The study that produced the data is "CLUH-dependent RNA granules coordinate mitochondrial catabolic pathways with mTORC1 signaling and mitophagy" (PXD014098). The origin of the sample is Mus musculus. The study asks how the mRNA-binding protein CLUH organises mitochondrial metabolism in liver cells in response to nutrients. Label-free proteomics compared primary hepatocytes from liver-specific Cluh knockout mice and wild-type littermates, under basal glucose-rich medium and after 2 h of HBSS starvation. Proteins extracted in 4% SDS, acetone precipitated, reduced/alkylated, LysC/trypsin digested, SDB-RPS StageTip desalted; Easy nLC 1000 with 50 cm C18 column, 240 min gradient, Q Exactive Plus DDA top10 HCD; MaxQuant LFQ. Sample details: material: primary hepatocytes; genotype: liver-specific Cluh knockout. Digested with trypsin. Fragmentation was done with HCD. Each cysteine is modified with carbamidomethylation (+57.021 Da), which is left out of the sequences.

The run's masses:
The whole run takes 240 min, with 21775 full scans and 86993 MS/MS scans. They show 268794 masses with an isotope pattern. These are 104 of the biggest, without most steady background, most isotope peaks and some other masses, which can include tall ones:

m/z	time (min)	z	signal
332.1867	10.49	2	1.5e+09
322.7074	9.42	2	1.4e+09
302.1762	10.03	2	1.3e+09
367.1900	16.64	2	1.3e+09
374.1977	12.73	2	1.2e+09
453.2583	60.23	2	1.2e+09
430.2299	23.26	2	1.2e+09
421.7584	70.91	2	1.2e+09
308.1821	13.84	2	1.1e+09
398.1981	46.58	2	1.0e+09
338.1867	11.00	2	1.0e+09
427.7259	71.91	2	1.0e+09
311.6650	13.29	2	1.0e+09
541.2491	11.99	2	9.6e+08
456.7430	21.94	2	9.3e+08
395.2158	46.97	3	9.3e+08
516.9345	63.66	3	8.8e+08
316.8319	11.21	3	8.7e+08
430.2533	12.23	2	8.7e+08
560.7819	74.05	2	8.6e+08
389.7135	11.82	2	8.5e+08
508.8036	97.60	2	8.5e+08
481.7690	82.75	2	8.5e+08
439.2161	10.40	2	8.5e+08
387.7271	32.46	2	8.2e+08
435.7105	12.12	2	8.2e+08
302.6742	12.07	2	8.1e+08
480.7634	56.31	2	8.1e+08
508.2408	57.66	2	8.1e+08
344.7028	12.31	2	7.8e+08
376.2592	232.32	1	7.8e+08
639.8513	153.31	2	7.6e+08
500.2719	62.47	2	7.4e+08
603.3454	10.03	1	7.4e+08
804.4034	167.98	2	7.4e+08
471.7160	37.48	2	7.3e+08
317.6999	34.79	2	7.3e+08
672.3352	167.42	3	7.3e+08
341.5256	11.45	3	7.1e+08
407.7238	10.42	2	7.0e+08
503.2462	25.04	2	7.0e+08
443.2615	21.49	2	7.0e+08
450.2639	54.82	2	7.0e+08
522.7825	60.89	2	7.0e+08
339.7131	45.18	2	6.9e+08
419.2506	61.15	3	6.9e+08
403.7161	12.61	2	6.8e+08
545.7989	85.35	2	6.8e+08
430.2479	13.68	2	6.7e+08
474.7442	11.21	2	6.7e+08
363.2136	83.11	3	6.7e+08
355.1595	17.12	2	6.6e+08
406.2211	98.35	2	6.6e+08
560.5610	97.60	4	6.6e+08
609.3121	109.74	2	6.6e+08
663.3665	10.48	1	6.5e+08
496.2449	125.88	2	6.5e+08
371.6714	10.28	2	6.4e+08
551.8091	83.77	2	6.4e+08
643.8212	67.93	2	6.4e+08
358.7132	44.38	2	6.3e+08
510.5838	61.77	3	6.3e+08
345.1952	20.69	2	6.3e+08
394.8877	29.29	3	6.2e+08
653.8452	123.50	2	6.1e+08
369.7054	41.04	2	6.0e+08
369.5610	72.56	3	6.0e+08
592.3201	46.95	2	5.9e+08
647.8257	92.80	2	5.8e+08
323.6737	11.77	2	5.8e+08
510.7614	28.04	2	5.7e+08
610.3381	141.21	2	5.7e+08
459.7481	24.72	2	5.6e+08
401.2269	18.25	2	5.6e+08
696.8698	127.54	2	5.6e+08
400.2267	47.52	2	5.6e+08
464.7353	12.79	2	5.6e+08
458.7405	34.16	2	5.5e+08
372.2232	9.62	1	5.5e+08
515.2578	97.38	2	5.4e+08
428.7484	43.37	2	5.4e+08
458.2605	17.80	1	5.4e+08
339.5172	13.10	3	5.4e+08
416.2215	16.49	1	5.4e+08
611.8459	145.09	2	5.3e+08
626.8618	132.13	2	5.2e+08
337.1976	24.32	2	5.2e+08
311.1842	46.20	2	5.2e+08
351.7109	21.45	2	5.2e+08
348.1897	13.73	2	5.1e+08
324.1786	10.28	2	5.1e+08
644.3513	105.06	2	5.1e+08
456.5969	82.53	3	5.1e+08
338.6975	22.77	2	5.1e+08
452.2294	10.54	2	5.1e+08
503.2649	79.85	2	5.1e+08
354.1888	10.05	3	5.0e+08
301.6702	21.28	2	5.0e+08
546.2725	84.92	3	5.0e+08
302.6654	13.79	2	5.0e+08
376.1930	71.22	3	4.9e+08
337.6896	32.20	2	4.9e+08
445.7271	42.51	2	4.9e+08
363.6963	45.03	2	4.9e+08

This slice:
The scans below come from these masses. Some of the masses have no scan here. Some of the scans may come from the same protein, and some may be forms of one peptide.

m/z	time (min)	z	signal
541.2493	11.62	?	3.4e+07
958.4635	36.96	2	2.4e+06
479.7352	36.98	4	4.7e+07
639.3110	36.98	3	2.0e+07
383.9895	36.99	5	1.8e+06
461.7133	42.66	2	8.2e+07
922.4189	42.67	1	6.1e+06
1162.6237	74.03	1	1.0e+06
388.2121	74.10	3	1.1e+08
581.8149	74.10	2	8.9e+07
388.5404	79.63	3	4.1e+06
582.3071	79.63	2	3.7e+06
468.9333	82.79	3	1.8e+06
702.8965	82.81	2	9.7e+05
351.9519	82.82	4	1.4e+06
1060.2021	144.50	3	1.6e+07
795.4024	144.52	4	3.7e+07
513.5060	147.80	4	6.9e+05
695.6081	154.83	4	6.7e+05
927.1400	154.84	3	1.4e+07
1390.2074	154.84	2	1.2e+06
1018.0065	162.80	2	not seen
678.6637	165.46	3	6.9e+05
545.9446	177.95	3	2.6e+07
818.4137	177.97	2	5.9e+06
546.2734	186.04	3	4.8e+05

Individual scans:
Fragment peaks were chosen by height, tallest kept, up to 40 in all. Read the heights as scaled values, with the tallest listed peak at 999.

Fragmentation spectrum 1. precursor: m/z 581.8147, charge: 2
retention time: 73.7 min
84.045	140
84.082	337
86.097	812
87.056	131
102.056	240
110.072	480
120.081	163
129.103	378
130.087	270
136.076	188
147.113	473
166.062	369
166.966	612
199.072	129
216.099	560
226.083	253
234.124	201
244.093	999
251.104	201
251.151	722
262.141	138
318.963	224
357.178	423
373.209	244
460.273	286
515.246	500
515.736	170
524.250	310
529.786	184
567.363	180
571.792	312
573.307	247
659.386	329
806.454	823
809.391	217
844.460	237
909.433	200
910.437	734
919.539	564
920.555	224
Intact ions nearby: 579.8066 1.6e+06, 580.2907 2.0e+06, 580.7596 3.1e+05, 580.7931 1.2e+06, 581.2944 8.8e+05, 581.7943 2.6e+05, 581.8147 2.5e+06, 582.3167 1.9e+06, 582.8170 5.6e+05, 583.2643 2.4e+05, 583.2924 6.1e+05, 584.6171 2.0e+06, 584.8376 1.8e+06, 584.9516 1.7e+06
Ranked matches:
  NELFQRLDK	99%
Ions assigned: 84.05 = immonium E-H2O, 84.08 = immonium K-NH3, 86.10 = immonium L/I, 87.06 = a1, 102.06 = immonium E, 120.08 = immonium F, 129.10 = y1-H2O, 130.09 = y1-NH3, 147.11 = y1, 216.10 = a2, 226.08 = b2-H2O, 244.09 = b2, 262.14 = y2, 357.18 = b3, 460.27 = y7++, 573.31 = p-NH3++, 659.39 = y5, 806.45 = y6, 919.54 = y7

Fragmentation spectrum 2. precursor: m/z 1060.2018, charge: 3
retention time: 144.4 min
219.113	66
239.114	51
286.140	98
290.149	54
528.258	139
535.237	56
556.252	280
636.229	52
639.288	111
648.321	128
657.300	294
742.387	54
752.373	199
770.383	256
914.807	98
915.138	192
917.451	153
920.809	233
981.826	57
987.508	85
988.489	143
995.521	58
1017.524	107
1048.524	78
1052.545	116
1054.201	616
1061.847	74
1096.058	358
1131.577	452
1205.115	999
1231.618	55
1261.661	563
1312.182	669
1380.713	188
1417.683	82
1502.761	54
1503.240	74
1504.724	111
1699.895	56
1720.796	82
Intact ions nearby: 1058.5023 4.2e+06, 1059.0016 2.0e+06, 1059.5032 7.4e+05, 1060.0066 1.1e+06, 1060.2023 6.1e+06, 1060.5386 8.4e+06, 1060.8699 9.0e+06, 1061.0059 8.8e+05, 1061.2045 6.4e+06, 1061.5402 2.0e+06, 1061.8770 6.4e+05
Ranked matches:
  FAAEHTIFASNTSSLQITNIANATTRQDR	90%
Ions assigned: 219.11 = b2, 239.11 = int. HT, 290.15 = b3, 528.26 = a5, 556.25 = b5, 639.29 = b6-H2O, 657.30 = b6, 742.39 = a7, 752.37 = b7-H2O, 770.38 = b7, 917.45 = b8, 988.49 = b9, 995.52 = y18++, 1052.55 = y19++, 1054.20 = p-H2O+++, 1096.06 = y20++, 1131.58 = y21++, 1205.12 = y22++, 1261.66 = y23++, 1312.18 = y24++, 1380.71 = y25++, 1502.76 = b28++
Likely also present: DLGLSESGEDVNAAILDESGK, 2+, precursor 1060.00. Ions: 286.14 = b3, 535.24 = y5, 648.32 = y6, 1017.52 = y10, 1231.62 = y12, 1417.68 = y14, 1504.72 = y15, 1720.80 = y17

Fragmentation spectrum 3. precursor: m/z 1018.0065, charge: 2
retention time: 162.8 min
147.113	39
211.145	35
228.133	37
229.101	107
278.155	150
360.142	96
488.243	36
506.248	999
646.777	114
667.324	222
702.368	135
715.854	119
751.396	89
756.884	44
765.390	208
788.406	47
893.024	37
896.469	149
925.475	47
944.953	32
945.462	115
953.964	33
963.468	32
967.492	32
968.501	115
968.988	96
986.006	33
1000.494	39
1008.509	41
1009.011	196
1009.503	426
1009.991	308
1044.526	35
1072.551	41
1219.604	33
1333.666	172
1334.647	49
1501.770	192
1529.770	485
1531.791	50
Ranked matches:
  QDRFAGLHFFNPVPMMK	99%
Ions assigned: 147.11 = y1, 229.10 = int. PM, 278.16 = y2, 360.14 = int. PMM, 506.25 = y4, 667.32 = b11++, 702.37 = y6, 715.85 = b12++, 756.88 = b13-NH3++, 765.39 = b13++, 788.41 = b7, 896.47 = y15++, 925.48 = b8, 944.95 = b16++, 945.46 = y16-NH3++, 963.47 = y8, 1009.01 = p-H2O++, 1009.50 = p-NH3++, 1072.55 = b9, 1219.60 = b10, 1333.67 = b11, 1501.77 = a13, 1529.77 = b13

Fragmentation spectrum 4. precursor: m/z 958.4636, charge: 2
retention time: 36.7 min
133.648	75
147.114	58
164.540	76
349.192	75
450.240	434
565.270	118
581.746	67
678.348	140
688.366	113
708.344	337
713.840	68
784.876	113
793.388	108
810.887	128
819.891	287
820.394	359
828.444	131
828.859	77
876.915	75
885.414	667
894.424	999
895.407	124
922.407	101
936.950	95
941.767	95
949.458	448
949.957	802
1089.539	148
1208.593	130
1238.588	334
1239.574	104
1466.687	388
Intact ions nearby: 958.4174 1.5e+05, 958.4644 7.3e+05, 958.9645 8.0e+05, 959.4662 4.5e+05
Ranked matches:
  LHERGDASKEDIDTAMK	99%
Ions assigned: 147.11 = y1, 349.19 = y3, 450.24 = y4, 565.27 = y5, 678.35 = y6, 708.34 = b6, 793.39 = y7, 810.89 = b15-H2O++, 819.89 = b15++, 820.39 = b15++ iso1, 885.41 = b16++, 922.41 = y8, 949.46 = p-H2O++, 949.96 = p-NH3++, 1208.59 = y11, 1238.59 = b11, 1466.69 = b13

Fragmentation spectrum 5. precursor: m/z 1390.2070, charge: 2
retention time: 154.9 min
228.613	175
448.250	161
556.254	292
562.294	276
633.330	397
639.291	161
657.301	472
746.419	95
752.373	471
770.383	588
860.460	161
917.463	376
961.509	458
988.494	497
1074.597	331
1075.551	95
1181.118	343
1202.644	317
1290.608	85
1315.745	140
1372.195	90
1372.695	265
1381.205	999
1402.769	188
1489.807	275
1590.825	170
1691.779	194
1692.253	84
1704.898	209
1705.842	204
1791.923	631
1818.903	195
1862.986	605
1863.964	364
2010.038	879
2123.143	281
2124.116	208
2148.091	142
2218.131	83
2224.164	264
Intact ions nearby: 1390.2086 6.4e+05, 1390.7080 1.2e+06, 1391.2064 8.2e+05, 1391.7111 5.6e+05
Relative to scan 2, the neutral mass is about 399.18 Da lighter. Shared peaks include scan 2's b5, b6, b7, b8 and b9. Shifted by that mass, divided by the ion's charge: that scan's y25++ to 1181.12 (y22++ here).
Ranked matches:
  FAAEHTIFASNTSSLQITNIANATTR	99%
Ions assigned: 448.25 = y4, 556.25 = b5, 562.29 = y5, 633.33 = y6, 639.29 = b6-H2O, 657.30 = b6, 746.42 = y7, 752.37 = b7-H2O, 770.38 = b7, 860.46 = y8, 917.46 = b8, 961.51 = y9, 988.49 = b9, 1074.60 = y10, 1181.12 = y22++, 1202.64 = y11, 1290.61 = b12, 1315.75 = y12, 1381.21 = p-H2O++, 1402.77 = y13, 1489.81 = y14, 1590.83 = y15, 1704.90 = y16, 1705.84 = b16, 1791.92 = y17, 1818.90 = b17, 1862.99 = y18, 2010.04 = y19, 2123.14 = y20, 2218.13 = b21, 2224.16 = y21

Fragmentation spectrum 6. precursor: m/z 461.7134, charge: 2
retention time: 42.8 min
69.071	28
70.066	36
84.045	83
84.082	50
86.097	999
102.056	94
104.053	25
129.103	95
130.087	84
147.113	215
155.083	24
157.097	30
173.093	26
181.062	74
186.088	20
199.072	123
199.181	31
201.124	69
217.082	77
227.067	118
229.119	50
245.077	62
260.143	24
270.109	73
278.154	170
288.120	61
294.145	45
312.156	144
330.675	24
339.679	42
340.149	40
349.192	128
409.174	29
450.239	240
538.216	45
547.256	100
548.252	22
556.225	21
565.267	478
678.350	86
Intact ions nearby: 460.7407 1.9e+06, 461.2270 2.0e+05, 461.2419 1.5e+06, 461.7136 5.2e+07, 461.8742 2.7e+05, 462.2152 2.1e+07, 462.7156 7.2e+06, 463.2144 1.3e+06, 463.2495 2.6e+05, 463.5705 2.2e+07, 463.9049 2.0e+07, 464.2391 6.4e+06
Against scan 4, the neutral mass is about 993.50 Da lighter. The peaks in common include that scan's y1, y3, y4, y5 and y6.
Ranked matches:
  EDIDTAMK	99%
Ions assigned: 84.05 = immonium E-H2O, 84.08 = immonium K-NH3, 86.10 = immonium L/I, 102.06 = a1, 104.05 = immonium M, 129.10 = y1-H2O, 130.09 = y1-NH3, 147.11 = y1, 155.08 = int. TA-H2O, 173.09 = int. TA, 201.12 = int. DI-CO, 217.08 = a2, 227.07 = b2-H2O, 229.12 = int. DI, 245.08 = b2, 260.14 = y2-H2O, 270.11 = int. DTA-H2O, 278.15 = y2, 288.12 = int. DTA, 330.68 = y6-H2O++, 339.68 = y6++, 340.15 = b3-H2O, 349.19 = y3, 450.24 = y4, 547.26 = y5-H2O, 556.23 = b5-H2O, 565.27 = y5, 678.35 = y6

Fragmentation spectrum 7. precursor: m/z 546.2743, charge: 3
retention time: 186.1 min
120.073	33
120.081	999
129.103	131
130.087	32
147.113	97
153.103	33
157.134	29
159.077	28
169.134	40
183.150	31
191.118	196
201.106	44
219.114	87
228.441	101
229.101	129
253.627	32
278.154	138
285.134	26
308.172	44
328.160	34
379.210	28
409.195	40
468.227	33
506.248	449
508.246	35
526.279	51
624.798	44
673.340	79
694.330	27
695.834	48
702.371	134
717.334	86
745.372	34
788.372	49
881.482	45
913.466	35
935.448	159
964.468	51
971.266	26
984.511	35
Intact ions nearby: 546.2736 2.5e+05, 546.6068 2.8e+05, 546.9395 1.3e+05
Compared with scan 3, the neutral mass is about 398.20 Da lighter. Recurring here: that scan's y1, y2, y4 and y6. Moved by the same mass, divided by the ion's charge: scan 3's b11 to 935.45 (b8 here), b11++ to 468.23 (b8++ here).
Ranked matches:
  FAGLHFFN[+0.9840]PVPMMK	98%
Ions assigned: 120.08 = immonium F, 129.10 = y1-H2O, 130.09 = y1-NH3, 147.11 = y1, 191.12 = a2, 201.11 = b2-H2O, 219.11 = b2, 229.10 = int. PM, 253.63 = y4++, 278.15 = y2, 285.13 = int. HF, 308.17 = int. GLH, 379.21 = int. AGLH, 409.20 = y3, 468.23 = b8++, 506.25 = y4, 526.28 = b5, 624.80 = y10++, 673.34 = b6, 702.37 = y6, 745.37 = y13++, 935.45 = b8, 964.47 = y8

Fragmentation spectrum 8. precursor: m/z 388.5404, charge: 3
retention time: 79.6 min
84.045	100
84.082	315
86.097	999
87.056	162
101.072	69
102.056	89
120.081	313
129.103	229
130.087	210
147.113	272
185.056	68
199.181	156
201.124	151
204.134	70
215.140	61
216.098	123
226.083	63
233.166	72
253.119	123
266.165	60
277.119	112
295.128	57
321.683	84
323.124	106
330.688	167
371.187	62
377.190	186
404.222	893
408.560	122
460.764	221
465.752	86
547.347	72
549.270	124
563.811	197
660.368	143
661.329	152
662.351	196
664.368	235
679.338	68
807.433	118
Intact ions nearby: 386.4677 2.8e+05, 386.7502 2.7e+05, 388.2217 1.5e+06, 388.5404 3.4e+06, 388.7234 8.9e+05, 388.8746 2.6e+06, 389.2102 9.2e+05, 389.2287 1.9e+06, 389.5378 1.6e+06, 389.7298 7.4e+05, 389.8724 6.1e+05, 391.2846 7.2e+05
Compared with scan 1, the neutral mass is about 0.98 Da heavier. The peaks in common include scan 1's y1. Moved by the same mass, divided by the ion's charge: that scan's y5 to 660.37, y6 to 807.43, y7++ to 460.76.
Ranked matches:
  NELFQ[+0.9840]RLDK	98%
Ions assigned: 84.05 = immonium E-H2O, 84.08 = immonium K-NH3, 86.10 = immonium L/I, 87.06 = a1, 102.06 = immonium E, 120.08 = immonium F, 129.10 = y1-H2O, 130.09 = y1-NH3, 147.11 = y1, 216.10 = a2, 226.08 = b2-H2O, 266.17 = y4++, 277.12 = int. FQ[+0.9840], 321.68 = y5-H2O++, 330.69 = y5++, 404.22 = y6++, 460.76 = y7++, 660.37 = y5, 807.43 = y6

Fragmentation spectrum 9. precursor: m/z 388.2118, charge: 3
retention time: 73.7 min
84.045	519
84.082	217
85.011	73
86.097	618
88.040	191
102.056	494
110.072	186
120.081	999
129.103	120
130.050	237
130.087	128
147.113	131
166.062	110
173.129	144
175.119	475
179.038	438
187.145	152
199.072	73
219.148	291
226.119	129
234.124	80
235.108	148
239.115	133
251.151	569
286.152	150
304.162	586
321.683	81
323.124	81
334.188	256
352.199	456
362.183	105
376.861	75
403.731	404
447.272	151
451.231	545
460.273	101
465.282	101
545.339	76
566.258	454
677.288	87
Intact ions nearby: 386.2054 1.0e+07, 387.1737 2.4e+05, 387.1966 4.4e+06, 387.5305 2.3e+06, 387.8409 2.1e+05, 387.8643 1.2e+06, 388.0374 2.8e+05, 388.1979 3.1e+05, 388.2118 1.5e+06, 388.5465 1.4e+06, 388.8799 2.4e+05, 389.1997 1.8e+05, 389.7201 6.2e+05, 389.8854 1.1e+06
Against scan 8, the neutral mass is about 0.99 Da lighter. Recurring here: scan 8's y1. Shifted by that mass, divided by the ion's charge: scan 8's y6++ to 403.73, y7++ to 460.27.
Ranked matches:
  NELFQRLDK	90%
Ions assigned: 84.05 = immonium E-H2O, 84.08 = immonium K-NH3, 86.10 = immonium L/I, 88.04 = immonium D, 102.06 = immonium E, 120.08 = immonium F, 129.10 = y1-H2O, 130.09 = y1-NH3, 147.11 = y1, 321.68 = y5-NH3++, 403.73 = y6++, 460.27 = y7++

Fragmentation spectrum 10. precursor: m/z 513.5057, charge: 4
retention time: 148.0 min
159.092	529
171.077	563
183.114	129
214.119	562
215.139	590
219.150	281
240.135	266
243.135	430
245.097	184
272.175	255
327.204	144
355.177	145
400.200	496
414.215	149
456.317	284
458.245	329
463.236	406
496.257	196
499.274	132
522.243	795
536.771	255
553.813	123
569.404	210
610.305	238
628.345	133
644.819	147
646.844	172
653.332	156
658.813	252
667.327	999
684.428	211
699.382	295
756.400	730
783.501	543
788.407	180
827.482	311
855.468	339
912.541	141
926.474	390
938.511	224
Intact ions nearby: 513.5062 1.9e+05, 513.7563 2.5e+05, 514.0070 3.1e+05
Ranked matches:
  QDRFAGLHFFNPVPMM[+15.9949]K	45%
  QDRFAGLHFFNPVPM[+15.9949]MK	40%
Localization is not certain.
Ions assigned (best match): 458.25 = y4-CH4SO, 463.24 = b8++, 522.24 = y4, 536.77 = b9++, 610.31 = b10++, 658.81 = b11-NH3++, 667.33 = b11++, 788.41 = b7

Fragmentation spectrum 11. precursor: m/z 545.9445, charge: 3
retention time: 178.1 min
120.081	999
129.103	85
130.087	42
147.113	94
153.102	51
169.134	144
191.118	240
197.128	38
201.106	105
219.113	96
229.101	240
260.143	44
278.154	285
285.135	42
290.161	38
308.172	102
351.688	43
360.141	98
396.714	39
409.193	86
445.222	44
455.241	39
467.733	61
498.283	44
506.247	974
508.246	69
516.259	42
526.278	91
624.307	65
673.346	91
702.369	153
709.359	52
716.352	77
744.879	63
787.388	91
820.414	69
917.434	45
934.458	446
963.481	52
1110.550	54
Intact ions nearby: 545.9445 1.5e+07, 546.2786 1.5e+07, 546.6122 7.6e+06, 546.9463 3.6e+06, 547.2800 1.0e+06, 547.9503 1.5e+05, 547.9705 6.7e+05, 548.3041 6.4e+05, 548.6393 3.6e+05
Against scan 7, the neutral mass is about 0.99 Da lighter. The peaks in common include that scan's b2, b5, b6, y1, y2, y3, y4 and y6. Moved by the same mass, divided by the ion's charge: that scan's b8 to 934.46, b8++ to 467.73, y8 to 963.48, y10++ to 624.31, y13++ to 744.88.
Ranked matches:
  FAGLHFFNPVPMMK	99%
Ions assigned: 120.08 = immonium F, 129.10 = y1-H2O, 130.09 = y1-NH3, 147.11 = y1, 169.13 = int. PV-CO, 191.12 = a2, 197.13 = int. PV, 201.11 = int. PM-CO, 219.11 = b2, 229.10 = int. PM, 260.14 = y2-H2O, 278.15 = y2, 285.14 = int. HF, 308.17 = int. GLH, 351.69 = y6++, 360.14 = int. PMM, 409.19 = y3, 455.24 = int. GLHF, 467.73 = b8++, 498.28 = a5, 506.25 = y4, 516.26 = b9++, 526.28 = b5, 624.31 = y10++, 673.35 = b6, 702.37 = y6, 709.36 = y12++, 744.88 = y13++, 820.41 = b7, 917.43 = b8-NH3, 934.46 = b8, 963.48 = y8, 1110.55 = y9

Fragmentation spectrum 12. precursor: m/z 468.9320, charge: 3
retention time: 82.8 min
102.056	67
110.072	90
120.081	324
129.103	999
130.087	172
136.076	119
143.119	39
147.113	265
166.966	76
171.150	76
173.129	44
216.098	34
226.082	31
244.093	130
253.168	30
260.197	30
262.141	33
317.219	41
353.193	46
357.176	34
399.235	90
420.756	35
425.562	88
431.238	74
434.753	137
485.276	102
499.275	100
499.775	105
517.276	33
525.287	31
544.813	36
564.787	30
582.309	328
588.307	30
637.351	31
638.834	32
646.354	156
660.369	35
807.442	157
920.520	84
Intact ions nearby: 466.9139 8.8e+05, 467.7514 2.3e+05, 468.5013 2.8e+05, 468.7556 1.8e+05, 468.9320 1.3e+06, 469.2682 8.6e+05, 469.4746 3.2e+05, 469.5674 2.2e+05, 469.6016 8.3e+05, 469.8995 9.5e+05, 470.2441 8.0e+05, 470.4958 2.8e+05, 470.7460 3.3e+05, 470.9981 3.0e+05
Against scan 8, the neutral mass is about 241.17 Da heavier. Recurring here: scan 8's y1, y5 and y6.
Ranked matches:
  LKNELFQ[+0.9840]RLDK	98%
Ions assigned: 102.06 = immonium E, 120.08 = immonium F, 129.10 = y1-H2O, 130.09 = y1-NH3, 147.11 = y1, 262.14 = y2, 357.18 = int. NEL, 399.24 = int. Q[+0.9840]RL, 431.24 = y10+++, 485.28 = b4, 525.29 = y8++, 582.31 = y9++, 637.35 = y10-H2O++, 646.35 = y10++, 660.37 = y5, 807.44 = y6, 920.52 = y7

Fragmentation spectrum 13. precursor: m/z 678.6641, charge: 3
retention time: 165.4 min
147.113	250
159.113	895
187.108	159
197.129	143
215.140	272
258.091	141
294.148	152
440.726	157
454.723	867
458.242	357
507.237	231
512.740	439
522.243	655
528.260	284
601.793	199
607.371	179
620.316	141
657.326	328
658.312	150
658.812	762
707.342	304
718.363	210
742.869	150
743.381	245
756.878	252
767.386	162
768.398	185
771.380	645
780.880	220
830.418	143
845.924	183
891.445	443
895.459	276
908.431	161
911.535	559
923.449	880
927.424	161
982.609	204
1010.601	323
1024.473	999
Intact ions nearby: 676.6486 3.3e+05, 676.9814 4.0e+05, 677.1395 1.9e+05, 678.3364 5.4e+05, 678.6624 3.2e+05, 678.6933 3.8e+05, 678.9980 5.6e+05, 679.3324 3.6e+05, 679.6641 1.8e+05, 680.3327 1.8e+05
Ranked matches:
  [-17.0265]-QDRFAGLHFFNPVPMM[+15.9949]K	90%
  [-17.0265]-QDRFAGLHFFNPVPM[+15.9949]MK	10%
Localization is not certain.
Ions assigned (best match): 147.11 = y1, 294.15 = y2, 454.72 = b8++, 458.24 = y4-CH4SO, 522.24 = y4, 528.26 = b9++, 601.79 = b10++, 657.33 = p-CH4SO+++, 658.81 = b11++, 707.34 = b12++, 718.36 = y6, 743.38 = a7, 756.88 = b13++, 771.38 = b7, 908.43 = b8

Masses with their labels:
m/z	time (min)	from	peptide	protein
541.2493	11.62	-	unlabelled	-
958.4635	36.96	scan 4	LHERGDASKEDIDTAMK	Hadh
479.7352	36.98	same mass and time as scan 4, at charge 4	LHERGDASKEDIDTAMK	Hadh
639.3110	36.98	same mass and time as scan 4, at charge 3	LHERGDASKEDIDTAMK	Hadh
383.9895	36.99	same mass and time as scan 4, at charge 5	LHERGDASKEDIDTAMK	Hadh
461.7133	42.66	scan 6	EDIDTAMK	Hadh
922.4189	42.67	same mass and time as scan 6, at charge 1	EDIDTAMK	Hadh
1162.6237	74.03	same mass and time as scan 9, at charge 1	NELFQRLDK	Hadh
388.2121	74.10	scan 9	NELFQRLDK	Hadh
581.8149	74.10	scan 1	NELFQRLDK	Hadh
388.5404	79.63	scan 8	NELFQ[+0.9840]RLDK	Hadh
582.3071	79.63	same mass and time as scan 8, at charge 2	NELFQ[+0.9840]RLDK	Hadh
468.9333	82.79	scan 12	LKNELFQ[+0.9840]RLDK	Hadh
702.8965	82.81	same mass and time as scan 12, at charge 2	LKNELFQ[+0.9840]RLDK	Hadh
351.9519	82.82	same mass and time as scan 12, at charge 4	LKNELFQ[+0.9840]RLDK	Hadh
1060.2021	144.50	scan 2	FAAEHTIFASNTSSLQITNIANATTRQDR	Hadh
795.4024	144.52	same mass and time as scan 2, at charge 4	FAAEHTIFASNTSSLQITNIANATTRQDR	Hadh
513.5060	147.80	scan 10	QDRFAGLHFFNPVPMM[+15.9949]K (site uncertain)	Hadh
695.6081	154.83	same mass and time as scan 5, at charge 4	FAAEHTIFASNTSSLQITNIANATTR	Hadh
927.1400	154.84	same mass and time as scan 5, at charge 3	FAAEHTIFASNTSSLQITNIANATTR	Hadh
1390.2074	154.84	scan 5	FAAEHTIFASNTSSLQITNIANATTR	Hadh
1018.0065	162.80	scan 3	QDRFAGLHFFNPVPMMK	Hadh
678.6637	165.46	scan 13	[-17.0265]-QDRFAGLHFFNPVPMM[+15.9949]K (site uncertain)	Hadh
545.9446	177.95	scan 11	FAGLHFFNPVPMMK	Hadh
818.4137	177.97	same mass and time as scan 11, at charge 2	FAGLHFFNPVPMMK	Hadh
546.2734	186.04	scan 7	FAGLHFFN[+0.9840]PVPMMK	Hadh

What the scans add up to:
- Scans 1, 2, 3, 4, 5, 6, 7, 8, 9, 10, 11, 12 and 13: 8 peptides of Hydroxyacyl-coenzyme A dehydrogenase, mitochondrial (Hadh, Q61425). These scans cover residues 126-179 and 233-249 of its 314 residues.